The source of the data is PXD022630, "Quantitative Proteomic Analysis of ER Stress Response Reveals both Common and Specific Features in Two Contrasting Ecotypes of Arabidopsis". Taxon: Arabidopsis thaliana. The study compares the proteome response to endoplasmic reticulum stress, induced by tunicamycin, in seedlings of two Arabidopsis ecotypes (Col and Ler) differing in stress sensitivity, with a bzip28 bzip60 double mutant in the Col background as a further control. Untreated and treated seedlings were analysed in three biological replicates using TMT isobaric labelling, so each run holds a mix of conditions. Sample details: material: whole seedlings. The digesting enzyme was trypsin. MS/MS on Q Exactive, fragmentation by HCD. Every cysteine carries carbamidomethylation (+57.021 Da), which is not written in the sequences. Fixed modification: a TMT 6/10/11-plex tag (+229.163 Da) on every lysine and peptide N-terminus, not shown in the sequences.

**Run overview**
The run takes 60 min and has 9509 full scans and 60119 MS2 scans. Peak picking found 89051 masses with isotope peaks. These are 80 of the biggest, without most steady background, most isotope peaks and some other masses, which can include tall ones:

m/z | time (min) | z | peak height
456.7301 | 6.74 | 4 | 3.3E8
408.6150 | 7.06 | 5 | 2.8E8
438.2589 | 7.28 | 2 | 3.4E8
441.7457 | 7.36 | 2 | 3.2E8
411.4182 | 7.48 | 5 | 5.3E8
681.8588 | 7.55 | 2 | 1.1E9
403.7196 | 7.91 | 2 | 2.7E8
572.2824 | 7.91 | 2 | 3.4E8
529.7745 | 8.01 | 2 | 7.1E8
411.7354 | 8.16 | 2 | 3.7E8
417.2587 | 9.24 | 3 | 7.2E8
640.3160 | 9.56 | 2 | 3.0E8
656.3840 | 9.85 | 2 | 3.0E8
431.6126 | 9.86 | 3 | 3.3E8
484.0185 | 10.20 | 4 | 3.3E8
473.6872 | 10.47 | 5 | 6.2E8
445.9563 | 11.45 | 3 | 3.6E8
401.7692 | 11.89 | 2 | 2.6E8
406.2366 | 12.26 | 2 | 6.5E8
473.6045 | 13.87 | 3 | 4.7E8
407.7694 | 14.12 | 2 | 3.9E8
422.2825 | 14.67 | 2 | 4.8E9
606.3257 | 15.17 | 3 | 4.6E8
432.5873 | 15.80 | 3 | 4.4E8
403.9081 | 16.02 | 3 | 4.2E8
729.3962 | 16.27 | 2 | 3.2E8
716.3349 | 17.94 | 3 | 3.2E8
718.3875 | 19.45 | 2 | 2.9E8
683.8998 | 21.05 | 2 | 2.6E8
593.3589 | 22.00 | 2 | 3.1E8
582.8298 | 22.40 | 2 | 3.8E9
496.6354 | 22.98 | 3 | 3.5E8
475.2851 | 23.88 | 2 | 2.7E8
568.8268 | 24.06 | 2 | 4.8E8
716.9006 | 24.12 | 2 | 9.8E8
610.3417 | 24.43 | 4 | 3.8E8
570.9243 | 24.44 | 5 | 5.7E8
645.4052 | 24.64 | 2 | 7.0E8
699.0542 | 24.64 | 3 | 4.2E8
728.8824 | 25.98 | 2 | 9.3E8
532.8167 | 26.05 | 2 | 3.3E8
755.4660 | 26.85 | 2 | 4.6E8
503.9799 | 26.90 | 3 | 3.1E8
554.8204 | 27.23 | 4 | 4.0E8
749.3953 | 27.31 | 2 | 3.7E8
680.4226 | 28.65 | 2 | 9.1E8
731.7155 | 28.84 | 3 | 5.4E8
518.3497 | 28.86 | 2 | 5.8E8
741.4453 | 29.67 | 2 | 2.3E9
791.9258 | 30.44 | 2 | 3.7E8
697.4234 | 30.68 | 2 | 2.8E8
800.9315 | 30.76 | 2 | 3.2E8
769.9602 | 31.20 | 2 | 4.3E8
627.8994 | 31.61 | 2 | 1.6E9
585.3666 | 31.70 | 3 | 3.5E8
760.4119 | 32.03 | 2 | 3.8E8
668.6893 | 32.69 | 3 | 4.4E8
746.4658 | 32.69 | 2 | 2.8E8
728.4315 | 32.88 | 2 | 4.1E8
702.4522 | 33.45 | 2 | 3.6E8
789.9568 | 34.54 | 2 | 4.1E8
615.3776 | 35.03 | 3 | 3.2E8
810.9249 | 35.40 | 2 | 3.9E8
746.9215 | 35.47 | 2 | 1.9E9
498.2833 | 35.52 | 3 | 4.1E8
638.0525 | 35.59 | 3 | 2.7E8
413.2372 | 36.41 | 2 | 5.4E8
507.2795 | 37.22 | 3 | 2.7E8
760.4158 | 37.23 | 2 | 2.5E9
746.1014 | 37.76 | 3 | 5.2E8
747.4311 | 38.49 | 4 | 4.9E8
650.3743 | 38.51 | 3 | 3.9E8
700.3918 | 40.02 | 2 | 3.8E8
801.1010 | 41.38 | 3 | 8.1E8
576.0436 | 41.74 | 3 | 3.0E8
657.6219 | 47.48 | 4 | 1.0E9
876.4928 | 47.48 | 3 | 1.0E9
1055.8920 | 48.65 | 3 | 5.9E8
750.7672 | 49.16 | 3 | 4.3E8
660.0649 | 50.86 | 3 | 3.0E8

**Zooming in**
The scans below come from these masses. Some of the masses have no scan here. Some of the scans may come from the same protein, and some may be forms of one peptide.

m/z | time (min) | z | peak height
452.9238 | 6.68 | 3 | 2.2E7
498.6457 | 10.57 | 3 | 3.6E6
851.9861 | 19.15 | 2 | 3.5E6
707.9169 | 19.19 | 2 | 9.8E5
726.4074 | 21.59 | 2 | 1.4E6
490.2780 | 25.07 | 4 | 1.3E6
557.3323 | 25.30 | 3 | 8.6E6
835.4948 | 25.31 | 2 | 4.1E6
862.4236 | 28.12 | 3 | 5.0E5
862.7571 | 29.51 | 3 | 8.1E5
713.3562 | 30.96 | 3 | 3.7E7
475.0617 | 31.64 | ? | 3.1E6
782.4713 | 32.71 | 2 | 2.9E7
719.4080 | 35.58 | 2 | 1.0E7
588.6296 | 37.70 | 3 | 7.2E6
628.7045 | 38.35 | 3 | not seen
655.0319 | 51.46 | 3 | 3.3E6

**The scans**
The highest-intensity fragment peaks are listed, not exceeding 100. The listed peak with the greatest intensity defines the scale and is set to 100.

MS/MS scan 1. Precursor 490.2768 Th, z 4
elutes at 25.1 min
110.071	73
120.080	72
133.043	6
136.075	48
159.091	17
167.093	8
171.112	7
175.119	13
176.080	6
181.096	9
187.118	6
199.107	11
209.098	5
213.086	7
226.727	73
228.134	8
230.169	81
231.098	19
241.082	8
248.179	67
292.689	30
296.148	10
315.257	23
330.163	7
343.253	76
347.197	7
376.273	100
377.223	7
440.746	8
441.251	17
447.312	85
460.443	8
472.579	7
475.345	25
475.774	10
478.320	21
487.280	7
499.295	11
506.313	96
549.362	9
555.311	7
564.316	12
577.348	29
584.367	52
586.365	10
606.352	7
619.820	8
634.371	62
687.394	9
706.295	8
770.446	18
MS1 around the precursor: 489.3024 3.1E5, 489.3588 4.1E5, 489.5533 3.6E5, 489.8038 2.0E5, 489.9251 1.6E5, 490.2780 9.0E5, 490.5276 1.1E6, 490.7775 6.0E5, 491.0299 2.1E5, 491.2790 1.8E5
Fragment assignments: 376.27: y1, 447.31: y2, 584.37: y3, 292.69: y3++, 770.45: y4, 499.30: y6++, 343.25: b1, 506.31: b2, 577.35: b3, 634.37: b4, 315.26: a1, 478.32: a2, 549.36: a3, 171.11: internal-PT-CO, 181.10: internal-PT-H2O, 199.11: internal-PT, 209.10: internal-HA, 213.09: internal-TE-H2O, 228.13: internal-VQ, 231.10: internal-TE, 330.16: internal-TEV, 110.07: immonium H, 136.08: immonium Y, 159.09: immonium W, 230.17: whole tag
What it could be: {"LYAGPTEVQWHAK": "very high"}

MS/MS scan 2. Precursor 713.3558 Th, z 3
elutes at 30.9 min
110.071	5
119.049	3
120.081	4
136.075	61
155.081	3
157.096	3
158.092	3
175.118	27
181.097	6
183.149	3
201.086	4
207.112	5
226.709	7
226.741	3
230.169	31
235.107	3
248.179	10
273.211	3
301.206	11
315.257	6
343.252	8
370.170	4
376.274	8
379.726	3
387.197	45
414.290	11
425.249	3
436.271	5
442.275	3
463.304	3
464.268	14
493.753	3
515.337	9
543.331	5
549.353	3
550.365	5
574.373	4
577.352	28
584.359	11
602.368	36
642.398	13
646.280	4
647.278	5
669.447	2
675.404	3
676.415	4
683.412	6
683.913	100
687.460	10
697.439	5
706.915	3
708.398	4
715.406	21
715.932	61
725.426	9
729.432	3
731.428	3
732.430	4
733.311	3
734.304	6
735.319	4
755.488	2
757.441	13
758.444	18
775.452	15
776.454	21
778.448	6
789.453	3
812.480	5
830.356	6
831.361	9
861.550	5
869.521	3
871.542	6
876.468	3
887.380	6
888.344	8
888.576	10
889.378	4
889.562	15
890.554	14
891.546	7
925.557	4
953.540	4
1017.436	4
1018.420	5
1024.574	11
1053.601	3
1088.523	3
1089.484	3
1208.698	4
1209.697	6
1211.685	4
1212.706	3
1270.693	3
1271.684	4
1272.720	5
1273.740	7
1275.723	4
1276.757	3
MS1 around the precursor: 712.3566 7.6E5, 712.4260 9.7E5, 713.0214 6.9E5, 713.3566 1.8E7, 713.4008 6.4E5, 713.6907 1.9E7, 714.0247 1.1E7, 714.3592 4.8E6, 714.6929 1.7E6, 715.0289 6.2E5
Fragment assignments: 175.12: y1, 387.20: y3, 646.28: y6, 733.31: y7, 830.36: y8, 887.38: y9, 301.21: b1, 464.27: b2, 577.35: b3, 775.45: b5, 158.09: y1-NH3, 370.17: y3-NH3, 757.44: b5-H2O, 273.21: a1, 436.27: a2, 549.35: a3, 136.08: immonium Y, 230.17: whole tag
What it could be: {"AYLPTLYAEGPSGSDPDR": "very high"}

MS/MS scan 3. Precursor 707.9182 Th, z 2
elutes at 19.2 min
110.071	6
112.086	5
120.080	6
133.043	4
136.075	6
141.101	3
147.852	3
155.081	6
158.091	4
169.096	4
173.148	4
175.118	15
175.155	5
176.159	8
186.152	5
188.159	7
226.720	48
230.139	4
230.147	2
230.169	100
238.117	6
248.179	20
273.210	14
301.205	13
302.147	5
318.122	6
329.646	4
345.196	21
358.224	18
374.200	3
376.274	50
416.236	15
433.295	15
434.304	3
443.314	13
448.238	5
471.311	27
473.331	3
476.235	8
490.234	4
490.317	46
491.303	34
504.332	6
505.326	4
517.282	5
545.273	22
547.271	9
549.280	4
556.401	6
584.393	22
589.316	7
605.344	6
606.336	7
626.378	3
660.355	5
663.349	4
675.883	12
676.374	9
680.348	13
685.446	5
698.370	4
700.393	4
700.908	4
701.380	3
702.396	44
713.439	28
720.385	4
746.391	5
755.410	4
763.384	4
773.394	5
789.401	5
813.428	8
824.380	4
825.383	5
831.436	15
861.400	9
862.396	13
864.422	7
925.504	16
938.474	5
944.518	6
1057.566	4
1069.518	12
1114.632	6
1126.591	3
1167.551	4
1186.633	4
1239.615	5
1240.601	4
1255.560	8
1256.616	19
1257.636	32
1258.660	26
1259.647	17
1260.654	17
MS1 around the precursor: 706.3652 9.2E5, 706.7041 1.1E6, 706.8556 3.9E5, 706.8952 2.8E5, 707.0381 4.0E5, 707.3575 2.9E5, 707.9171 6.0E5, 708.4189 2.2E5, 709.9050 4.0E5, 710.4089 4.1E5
Fragment assignments: 376.27: y1, 433.30: y2, 490.32: y3, 605.34: y4, 702.40: y5, 831.44: y6, 944.52: y7, 1114.63: y9, 301.21: b1, 358.22: b2, 471.31: b3, 584.39: b4, 713.44: b5, 925.50: b7, 813.43: y6-H2O, 273.21: a1, 443.31: a3, 556.40: a4, 685.45: a5, 230.17: whole tag, 434.30: y2 isotope
What it could be: {"AGLIEPDGGK": "very high"}
Probable second peptide in the scan: DMISSTLTCR, 2+, precursor 706.85. Ions: 175.12: y1, 476.24: b2, 549.28: y4, 589.32: b3, 763.38: b5, 824.38: y7, 864.42: b6

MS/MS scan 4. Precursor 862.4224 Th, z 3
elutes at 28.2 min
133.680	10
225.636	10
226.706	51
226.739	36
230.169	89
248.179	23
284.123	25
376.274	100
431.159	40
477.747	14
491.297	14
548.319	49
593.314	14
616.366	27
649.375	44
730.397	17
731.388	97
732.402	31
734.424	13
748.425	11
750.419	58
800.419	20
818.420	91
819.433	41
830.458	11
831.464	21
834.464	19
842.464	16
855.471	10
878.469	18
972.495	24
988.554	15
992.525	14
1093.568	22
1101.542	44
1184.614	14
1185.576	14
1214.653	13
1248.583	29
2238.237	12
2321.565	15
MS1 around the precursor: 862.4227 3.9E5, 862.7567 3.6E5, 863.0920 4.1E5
Fragment assignments: 376.27: y1, 491.30: y2, 548.32: y3, 649.38: y4, 750.42: y5, 878.47: y6, 992.53: y7, 1093.57: y8, 616.37: b3, 731.39: b4, 818.42: b5, 972.50: b7, 1101.54: b8, 1248.58: b9, 732.40: y5-H2O, 800.42: b5-H2O, 284.12: internal-PGE, 431.16: internal-PGEM(+15.99), 230.17: whole tag, 819.43: b5 isotope
What it could be: {"TWVDSPGEM(+15.99)IMTNQTTGDK": "high", "TWVDSPGEMIM(+15.99)TNQTTGDK": "very low"}
Too few site-determining ions to place the modification firmly.

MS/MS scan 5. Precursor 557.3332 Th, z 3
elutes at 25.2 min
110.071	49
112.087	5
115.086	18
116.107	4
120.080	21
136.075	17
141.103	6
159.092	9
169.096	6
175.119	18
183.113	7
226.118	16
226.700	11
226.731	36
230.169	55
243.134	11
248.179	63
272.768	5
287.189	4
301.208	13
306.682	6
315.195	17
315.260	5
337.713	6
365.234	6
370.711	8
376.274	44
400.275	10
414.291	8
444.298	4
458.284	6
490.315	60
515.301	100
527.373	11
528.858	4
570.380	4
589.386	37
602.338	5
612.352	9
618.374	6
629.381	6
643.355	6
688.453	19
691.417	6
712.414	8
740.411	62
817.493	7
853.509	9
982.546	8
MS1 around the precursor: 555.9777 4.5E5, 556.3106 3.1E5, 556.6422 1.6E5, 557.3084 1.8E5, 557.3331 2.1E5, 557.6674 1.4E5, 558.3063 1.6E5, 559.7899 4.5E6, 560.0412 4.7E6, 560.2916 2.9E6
Fragment assignments: 376.27: y1, 490.32: y2, 589.39: y3, 688.45: y4, 817.49: y5, 301.21: b1, 400.28: b2, 515.30: b3, 612.35: b4, 740.41: b5, 853.51: b6, 982.55: b7, 712.41: a5, 226.12: internal-PQ, 243.13: internal-LE, 230.17: whole tag
What it could be: {"AVDPQLEVVNK": "very high"}

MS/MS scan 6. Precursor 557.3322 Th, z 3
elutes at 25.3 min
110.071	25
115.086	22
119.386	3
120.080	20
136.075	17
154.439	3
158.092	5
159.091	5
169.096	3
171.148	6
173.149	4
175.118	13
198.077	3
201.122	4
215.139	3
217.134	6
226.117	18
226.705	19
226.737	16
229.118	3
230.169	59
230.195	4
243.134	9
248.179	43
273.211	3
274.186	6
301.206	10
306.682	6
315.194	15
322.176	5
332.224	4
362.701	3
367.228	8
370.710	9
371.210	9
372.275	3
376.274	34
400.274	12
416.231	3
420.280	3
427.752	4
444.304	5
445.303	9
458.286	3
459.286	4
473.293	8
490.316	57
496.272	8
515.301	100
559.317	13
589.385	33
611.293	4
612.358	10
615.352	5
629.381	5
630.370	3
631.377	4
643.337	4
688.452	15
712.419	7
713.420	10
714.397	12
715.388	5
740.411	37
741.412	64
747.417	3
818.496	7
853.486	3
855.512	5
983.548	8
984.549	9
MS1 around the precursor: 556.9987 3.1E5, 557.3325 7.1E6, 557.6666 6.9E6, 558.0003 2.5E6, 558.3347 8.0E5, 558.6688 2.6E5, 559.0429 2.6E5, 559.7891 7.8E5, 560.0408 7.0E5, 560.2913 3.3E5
The same precursor as scan 5 and at about the same time. Shared peaks include scan 5's b2, b3, b4, b5, y1, y2, y3 and y4.
Fragment assignments: 376.27: y1, 490.32: y2, 589.39: y3, 688.45: y4, 301.21: b1, 400.27: b2, 515.30: b3, 612.36: b4, 740.41: b5, 473.29: y2-NH3, 273.21: a1, 712.42: a5, 230.17: whole tag
What it could be: {"AVDPQLEVVNK": "very high"}

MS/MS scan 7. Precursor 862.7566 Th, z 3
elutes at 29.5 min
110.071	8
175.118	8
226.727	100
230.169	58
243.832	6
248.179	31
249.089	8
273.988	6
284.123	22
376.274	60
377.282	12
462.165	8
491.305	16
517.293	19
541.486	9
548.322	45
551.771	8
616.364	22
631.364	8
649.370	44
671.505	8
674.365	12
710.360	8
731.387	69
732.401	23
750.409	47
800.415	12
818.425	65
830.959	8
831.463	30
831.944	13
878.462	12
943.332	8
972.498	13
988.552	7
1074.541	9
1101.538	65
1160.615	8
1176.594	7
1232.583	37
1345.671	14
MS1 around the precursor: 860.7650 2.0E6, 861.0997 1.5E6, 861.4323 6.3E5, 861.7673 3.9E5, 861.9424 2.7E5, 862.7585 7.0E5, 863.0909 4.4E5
Fragment assignments: 376.27: y1, 491.31: y2, 548.32: y3, 649.37: y4, 750.41: y5, 878.46: y6, 517.29: b2, 616.36: b3, 731.39: b4, 818.43: b5, 972.50: b7, 1101.54: b8, 1232.58: b9, 1345.67: b10, 631.36: y4-H2O, 732.40: y5-H2O, 1176.59: y9-CH4SO, 800.42: b5-H2O, 249.09: internal-M(+15.99)T, 284.12: internal-PGE, 230.17: whole tag, 377.28: y1 isotope
What it could be: {"TWVDSPGEMIM(+15.99)TNQTTGDK isolated at M+1": "very high"}

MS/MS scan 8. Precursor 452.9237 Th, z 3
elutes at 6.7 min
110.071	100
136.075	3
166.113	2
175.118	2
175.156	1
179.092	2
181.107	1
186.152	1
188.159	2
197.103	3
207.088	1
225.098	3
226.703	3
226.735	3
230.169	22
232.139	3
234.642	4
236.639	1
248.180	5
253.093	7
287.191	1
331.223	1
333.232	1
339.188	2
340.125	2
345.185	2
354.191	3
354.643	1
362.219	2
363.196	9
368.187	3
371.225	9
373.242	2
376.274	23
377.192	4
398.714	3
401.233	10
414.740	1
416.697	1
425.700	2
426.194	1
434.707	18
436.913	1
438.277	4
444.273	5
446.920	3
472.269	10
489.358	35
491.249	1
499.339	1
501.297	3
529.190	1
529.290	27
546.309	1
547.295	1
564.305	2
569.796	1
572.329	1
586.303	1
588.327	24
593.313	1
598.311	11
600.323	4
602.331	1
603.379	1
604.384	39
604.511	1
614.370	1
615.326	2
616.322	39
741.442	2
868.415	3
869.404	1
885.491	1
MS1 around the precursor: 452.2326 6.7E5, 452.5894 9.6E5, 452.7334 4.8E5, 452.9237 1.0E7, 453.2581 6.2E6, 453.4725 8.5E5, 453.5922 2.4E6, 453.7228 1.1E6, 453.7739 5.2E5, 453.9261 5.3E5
Fragment assignments: 376.27: y1, 489.36: y2, 604.38: y3, 741.44: y4, 371.23: y4++, 414.74: y5++, 885.49: y6, 287.19: b1, 401.23: b2, 472.27: b3, 529.29: b4, 616.32: b5, 377.19: b6++, 434.71: b7++, 491.25: b8++, 362.22: y4-H2O++, 598.31: b5-H2O, 368.19: b6-H2O++, 425.70: b7-H2O++, 426.19: b7-NH3++, 444.27: a3, 501.30: a4, 588.33: a5, 446.92: prec-H2O+++, 197.10: internal-SH-CO, 207.09: internal-SH-H2O, 225.10: internal-SH, 253.09: internal-HD, 340.13: internal-SHD, 110.07: immonium H, 230.17: whole tag
What it could be: {"GNAGSHDLK": "very high"}

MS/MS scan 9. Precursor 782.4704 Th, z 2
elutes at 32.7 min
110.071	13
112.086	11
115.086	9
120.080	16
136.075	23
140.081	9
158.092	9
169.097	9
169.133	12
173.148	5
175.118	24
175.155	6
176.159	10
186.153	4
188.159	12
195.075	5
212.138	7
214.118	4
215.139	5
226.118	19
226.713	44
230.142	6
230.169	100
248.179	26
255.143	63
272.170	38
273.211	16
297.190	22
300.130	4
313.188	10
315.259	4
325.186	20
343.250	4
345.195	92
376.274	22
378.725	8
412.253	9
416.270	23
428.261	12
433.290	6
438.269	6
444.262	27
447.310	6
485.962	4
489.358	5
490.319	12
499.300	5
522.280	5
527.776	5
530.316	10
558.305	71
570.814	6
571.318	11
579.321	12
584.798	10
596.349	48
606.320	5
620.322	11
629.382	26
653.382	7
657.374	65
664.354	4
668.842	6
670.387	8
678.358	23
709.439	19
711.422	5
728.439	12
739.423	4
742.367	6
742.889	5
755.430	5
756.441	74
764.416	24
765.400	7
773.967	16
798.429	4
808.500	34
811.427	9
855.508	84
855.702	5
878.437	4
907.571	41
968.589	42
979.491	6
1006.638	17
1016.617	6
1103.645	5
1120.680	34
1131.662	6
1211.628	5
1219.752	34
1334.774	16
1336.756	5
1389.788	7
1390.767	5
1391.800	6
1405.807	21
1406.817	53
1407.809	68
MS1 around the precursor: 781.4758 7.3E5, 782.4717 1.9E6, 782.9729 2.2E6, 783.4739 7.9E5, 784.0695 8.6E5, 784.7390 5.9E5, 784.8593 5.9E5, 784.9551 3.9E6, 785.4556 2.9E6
Fragment assignments: 175.12: y1, 272.17: y2, 428.26: y4, 499.30: y5, 596.35: y6, 709.44: y7, 808.50: y8, 907.57: y9, 1006.64: y10, 1120.68: y11, 1219.75: y12, 345.20: b1, 444.26: b2, 558.31: b3, 657.37: b4, 756.44: b5, 855.51: b6, 968.59: b7, 158.09: y1-NH3, 255.14: y2-NH3, 579.32: y6-NH3, 1103.65: y11-NH3, 739.42: b5-NH3, 416.27: a2, 530.32: a3, 629.38: a4, 728.44: a5, 773.97: prec-NH3++, 169.10: internal-PA, 214.12: internal-VN, 226.12: internal-PAG, 313.19: internal-VNV, 325.19: internal-PAGV, 412.25: internal-VNVV, 112.09: immonium R-NH3, 230.17: whole tag
What it could be: {"DVNVVVIPAGVPR": "very high"}

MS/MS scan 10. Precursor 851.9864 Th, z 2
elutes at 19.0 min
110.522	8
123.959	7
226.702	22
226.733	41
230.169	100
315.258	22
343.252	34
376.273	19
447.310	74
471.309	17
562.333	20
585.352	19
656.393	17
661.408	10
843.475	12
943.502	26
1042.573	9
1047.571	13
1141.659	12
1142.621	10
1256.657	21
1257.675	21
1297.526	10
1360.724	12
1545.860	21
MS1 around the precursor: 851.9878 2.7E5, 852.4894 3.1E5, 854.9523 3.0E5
Fragment assignments: 376.27: y1, 447.31: y2, 562.33: y3, 661.41: y4, 1047.57: y8, 1360.72: y11, 343.25: b1, 471.31: b2, 585.35: b3, 656.39: b4, 943.50: b7, 1042.57: b8, 1141.66: b9, 1256.66: b10, 315.26: a1, 843.48: prec-NH3++, 230.17: whole tag, 1257.68: b10 isotope
What it could be: {"IQNAGTEVVDAK": "very high"}

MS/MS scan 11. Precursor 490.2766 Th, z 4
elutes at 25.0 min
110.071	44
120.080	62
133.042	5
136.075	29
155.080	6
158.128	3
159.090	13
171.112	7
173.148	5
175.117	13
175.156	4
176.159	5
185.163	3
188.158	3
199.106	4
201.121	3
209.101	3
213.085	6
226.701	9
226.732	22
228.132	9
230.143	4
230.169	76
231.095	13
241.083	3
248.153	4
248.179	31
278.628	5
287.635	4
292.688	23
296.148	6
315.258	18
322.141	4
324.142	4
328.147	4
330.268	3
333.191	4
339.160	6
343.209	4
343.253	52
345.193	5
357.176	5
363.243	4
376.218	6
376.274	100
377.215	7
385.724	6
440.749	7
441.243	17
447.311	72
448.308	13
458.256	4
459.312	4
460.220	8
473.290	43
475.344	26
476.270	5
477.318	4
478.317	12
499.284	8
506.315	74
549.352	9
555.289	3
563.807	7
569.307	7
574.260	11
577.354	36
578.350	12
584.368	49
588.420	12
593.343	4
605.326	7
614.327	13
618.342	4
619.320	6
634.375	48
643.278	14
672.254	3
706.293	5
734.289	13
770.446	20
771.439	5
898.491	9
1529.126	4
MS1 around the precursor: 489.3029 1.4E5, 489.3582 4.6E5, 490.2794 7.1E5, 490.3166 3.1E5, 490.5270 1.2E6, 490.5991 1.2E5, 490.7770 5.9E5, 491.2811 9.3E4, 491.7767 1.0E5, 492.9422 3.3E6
The same precursor as scan 1 and at about the same time. Recurring here: scan 1's b3, b4, y1, y2, y3, y3++, y4 and y6++.
Fragment assignments: 376.27: y1, 447.31: y2, 584.37: y3, 292.69: y3++, 770.45: y4, 385.72: y4++, 898.49: y5, 499.28: y6++, 333.19: y6+++, 563.81: y7++, 376.22: y7+++, 614.33: y8++, 343.25: b1, 506.32: b2, 577.35: b3, 634.38: b4, 377.22: y4-NH3++, 441.24: y5-NH3++, 555.29: y7-NH3++, 605.33: y8-H2O++, 315.26: a1, 478.32: a2, 549.35: a3, 155.08: internal-GP, 171.11: internal-PT-CO, 199.11: internal-PT, 209.10: internal-HA, 213.09: internal-TE-H2O, 228.13: internal-VQ, 231.10: internal-TE, 296.15: internal-WH-CO, 324.14: internal-WH, 328.15: internal-PTE, 339.16: internal-EVQ-H2O, 357.18: internal-EVQ, 110.07: immonium H, 136.08: immonium Y, 159.09: immonium W, 230.17: whole tag, 448.31: y2 isotope, 578.35: b3 isotope, 771.44: y4 isotope
What it could be: {"LYAGPTEVQWHAK": "very high"}

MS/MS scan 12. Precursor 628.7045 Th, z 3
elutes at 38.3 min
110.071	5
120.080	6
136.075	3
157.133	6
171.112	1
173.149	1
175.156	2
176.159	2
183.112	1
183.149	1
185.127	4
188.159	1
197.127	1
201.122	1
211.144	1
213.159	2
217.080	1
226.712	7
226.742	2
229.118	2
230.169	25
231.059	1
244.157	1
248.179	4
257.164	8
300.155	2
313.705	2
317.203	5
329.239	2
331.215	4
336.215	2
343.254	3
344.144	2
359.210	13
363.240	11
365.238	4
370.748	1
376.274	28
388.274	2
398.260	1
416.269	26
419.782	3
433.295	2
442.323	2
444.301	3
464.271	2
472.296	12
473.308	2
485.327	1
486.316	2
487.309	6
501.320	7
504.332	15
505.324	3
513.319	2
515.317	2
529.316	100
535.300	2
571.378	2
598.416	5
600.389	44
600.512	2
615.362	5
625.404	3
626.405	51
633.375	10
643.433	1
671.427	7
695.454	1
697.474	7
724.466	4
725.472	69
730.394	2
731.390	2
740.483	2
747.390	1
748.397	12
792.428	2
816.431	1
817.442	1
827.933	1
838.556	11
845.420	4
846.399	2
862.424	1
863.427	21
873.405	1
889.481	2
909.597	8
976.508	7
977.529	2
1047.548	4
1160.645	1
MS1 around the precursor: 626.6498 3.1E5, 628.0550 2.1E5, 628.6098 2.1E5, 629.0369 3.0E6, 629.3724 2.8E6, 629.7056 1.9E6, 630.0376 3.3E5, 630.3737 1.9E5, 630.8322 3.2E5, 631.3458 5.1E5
Fragment assignments: 376.27: y1, 504.33: y2, 317.20: b1, 416.27: b2, 513.32: b3, 626.41: b4, 725.47: b5, 838.56: b6, 909.60: b7, 486.32: y2-H2O, 487.31: y2-NH3, 244.16: y2-NH3++, 615.36: y3-NH3, 730.39: y4-NH3, 845.42: y5-NH3, 398.26: b2-H2O, 388.27: a2, 485.33: a3, 598.42: a4, 697.47: a5, 300.16: internal-AID, 344.14: internal-IDD, 230.17: whole tag
What it could be: {"SVPIVLAIDDQQK": "high"}

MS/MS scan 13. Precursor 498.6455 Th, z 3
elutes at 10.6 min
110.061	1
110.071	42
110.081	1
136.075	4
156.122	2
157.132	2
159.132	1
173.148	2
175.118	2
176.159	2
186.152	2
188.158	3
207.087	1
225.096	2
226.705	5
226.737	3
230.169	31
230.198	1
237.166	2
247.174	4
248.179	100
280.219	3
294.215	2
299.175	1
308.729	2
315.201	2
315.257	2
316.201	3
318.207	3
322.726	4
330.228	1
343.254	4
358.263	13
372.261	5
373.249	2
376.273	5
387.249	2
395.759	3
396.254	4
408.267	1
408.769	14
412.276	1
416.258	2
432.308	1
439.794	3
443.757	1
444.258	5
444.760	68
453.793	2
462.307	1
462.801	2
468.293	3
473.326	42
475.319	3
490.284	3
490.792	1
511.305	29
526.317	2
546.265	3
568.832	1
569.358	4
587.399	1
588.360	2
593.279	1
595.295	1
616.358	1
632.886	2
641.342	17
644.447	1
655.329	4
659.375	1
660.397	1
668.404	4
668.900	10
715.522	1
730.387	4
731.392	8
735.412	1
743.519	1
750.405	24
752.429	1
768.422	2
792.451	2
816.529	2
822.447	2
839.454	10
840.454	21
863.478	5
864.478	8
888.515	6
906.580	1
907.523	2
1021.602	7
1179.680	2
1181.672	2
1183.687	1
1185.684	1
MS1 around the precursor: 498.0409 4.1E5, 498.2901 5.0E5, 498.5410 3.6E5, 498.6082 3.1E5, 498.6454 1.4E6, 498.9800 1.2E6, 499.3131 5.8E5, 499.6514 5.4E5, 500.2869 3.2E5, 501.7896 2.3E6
Fragment assignments: 376.27: y1, 473.33: y2, 237.17: y2++, 294.22: b1++, 644.45: b2, 322.73: b2++, 743.52: b3, 372.26: b3++, 906.58: b4, 453.79: b4++, 1021.60: b5, 511.31: b5++, 358.26: y1-H2O, 715.52: a3, 136.08: immonium Y, 230.17: whole tag
What it could be: {"KGVYDPK": "very high"}

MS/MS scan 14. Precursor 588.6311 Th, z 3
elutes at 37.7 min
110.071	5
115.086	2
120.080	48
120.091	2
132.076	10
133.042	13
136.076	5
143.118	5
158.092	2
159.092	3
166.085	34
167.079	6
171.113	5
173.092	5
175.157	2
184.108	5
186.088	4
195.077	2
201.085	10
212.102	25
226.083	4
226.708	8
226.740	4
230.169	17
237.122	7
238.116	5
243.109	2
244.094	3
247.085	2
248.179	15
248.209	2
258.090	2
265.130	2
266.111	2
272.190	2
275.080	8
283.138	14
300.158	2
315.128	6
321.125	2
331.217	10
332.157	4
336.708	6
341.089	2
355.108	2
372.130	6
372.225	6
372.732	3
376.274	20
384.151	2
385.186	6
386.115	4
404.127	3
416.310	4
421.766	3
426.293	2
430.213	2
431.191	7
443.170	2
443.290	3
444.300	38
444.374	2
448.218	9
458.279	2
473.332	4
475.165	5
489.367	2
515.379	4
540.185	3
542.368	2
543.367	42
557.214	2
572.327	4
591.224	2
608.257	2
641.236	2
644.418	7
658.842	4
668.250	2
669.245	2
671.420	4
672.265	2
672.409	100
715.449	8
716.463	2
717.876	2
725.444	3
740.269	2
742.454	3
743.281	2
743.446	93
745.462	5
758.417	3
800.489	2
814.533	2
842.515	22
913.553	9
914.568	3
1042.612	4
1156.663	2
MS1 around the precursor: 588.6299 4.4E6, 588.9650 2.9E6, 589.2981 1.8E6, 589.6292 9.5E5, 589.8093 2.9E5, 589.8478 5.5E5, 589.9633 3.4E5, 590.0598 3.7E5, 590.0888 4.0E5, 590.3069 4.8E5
Fragment assignments: 166.09: y1, 237.12: y2, 448.22: y4, 331.22: b1, 444.30: b2, 543.37: b3, 672.41: b4, 743.45: b5, 842.52: b6, 913.55: b7, 430.21: y4-H2O, 431.19: y4-NH3, 591.22: y5-NH3, 426.29: b2-H2O, 416.31: a2, 515.38: a3, 644.42: a4, 715.45: a5, 143.12: internal-AV-CO, 158.09: internal-NA-CO, 171.11: internal-AV, 173.09: internal-EA-CO, 184.11: internal-PN-CO, 186.09: internal-NA, 201.09: internal-EA, 212.10: internal-PN, 226.08: internal-EN-H2O, 244.09: internal-EN, 247.09: internal-NC-CO, 258.09: internal-CP, 275.08: internal-NC, 283.14: internal-PNA, 300.16: internal-VEA, 315.13: internal-AEN, 372.13: internal-NCP, 386.12: internal-ENC-H2O, 404.13: internal-ENC, 443.17: internal-CPNA, 475.17: internal-AENC, 120.08: immonium F, 133.04: immonium C(cam), 230.17: whole tag, 716.46: a5 isotope, 914.57: b7 isotope
What it could be: {"TLVEAVAENCPNAF": "very high"}

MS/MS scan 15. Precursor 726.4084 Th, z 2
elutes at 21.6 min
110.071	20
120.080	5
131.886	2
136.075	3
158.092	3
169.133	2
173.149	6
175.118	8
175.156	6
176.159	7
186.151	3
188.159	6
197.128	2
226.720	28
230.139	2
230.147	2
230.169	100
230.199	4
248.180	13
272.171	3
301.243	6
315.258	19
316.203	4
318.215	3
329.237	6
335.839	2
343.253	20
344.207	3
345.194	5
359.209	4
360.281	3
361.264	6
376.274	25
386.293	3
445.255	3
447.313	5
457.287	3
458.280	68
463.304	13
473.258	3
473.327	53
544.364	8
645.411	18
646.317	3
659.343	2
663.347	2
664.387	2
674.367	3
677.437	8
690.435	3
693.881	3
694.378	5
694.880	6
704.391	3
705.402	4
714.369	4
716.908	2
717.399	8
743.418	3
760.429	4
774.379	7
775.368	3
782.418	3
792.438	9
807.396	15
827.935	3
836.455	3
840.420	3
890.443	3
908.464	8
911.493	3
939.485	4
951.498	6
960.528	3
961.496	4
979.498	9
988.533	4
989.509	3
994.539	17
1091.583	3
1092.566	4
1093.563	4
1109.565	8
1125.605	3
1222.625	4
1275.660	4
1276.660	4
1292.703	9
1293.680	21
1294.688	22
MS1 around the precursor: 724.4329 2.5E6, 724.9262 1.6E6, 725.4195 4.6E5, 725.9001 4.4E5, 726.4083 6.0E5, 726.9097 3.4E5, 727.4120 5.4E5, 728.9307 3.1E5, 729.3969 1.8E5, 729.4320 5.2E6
Fragment assignments: 376.27: y1, 473.33: y2, 544.36: y3, 645.41: y4, 994.54: y7, 1109.57: y8, 343.25: b1, 458.28: b2, 979.50: b7, 743.42: y5-NH3, 445.26: y6-H2O++, 674.37: b4-H2O, 890.44: b6-H2O, 315.26: a1, 951.50: a7, 717.40: prec-H2O++, 120.08: immonium F, 230.17: whole tag
What it could be: {"IN(+0.98)SFDTAPK": "very high"}

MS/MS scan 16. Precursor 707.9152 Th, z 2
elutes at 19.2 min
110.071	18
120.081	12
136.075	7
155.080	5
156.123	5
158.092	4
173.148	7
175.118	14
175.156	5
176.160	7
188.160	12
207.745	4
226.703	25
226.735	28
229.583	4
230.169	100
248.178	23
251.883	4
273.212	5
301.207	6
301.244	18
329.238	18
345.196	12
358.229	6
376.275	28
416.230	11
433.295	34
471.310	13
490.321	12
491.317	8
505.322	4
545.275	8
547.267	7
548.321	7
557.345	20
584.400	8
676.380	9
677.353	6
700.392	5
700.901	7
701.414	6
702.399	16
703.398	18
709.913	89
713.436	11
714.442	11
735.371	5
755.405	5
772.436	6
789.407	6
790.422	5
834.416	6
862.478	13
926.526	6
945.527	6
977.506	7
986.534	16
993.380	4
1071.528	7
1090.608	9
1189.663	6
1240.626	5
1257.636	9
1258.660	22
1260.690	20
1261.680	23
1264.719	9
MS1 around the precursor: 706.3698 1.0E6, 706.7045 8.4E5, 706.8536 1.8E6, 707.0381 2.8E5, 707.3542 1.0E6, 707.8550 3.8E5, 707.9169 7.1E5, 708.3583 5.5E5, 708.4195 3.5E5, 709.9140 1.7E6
Same precursor as scan 3 and at about the same time. The peaks in common include that scan's b2, b3, b4, b5, y1, y2, y3 and y5.
Fragment assignments: 376.28: y1, 433.30: y2, 490.32: y3, 702.40: y5, 416.23: y6++, 301.21: b1, 358.23: b2, 471.31: b3, 584.40: b4, 713.44: b5, 926.53: y7-H2O, 273.21: a1, 230.17: whole tag, 491.32: y3 isotope
What it could be: {"AGLIEPDGGK": "very high"}

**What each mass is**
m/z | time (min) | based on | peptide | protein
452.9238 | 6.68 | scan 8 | GNAGSHDLK | GLYK
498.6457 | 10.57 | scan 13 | KGVYDPK | At3g47520
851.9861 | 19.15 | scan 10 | IQNAGTEVVDAK | At3g47520
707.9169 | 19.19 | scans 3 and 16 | AGLIEPDGGK | APS3
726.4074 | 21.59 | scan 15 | IN(+0.98)SFDTAPK | ORP3B (or a close relative)
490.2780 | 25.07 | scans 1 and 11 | LYAGPTEVQWHAK | APS3 (or a close relative)
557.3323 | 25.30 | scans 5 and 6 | AVDPQLEVVNK | GLYK
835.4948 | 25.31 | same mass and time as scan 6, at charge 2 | AVDPQLEVVNK | GLYK
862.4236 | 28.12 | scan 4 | TWVDSPGEM(+15.99)IMTNQTTGDK (site uncertain) | ORP3B
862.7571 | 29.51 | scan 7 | TWVDSPGEMIM(+15.99)TNQTTGDK isolated at M+1 | ORP3B
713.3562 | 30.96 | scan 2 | AYLPTLYAEGPSGSDPDR | GLYK
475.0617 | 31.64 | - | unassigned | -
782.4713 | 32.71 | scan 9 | DVNVVVIPAGVPR | At3g47520
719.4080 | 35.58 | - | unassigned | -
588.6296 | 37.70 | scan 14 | TLVEAVAENCPNAF | At3g47520
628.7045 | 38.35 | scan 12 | SVPIVLAIDDQQK | APS3
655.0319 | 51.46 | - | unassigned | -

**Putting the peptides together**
- Scans 1, 3, 11, 12 and 16: 3 peptides of ATP-sulfurylase 3, chloroplastic (APS3, O23324). These scans cover residues 50-59, 133-145 and 326-338 of its 465 residues. 1 of the peptides could also come from a close relative.
- Scans 2, 5, 6 and 8: 3 peptides of D-glycerate 3-kinase, chloroplastic (GLYK, Q944I4). These scans cover residues 271-279, 349-359 and 423-440 of its 456 residues.
- Scans 4, 7 and 15: 2 peptides of Oxysterol-binding protein-related protein 3B (ORP3B, Q9SR33). These scans cover residues 242-260 and 342-350 of its 458 residues. 1 of the peptides could also come from a close relative.
- Scans 9, 10, 13 and 14: 4 peptides of Malate dehydrogenase, chloroplastic (At3g47520, Q9SN86). These scans cover residues 150-162, 181-194, 216-222 and 288-299 of its 403 residues.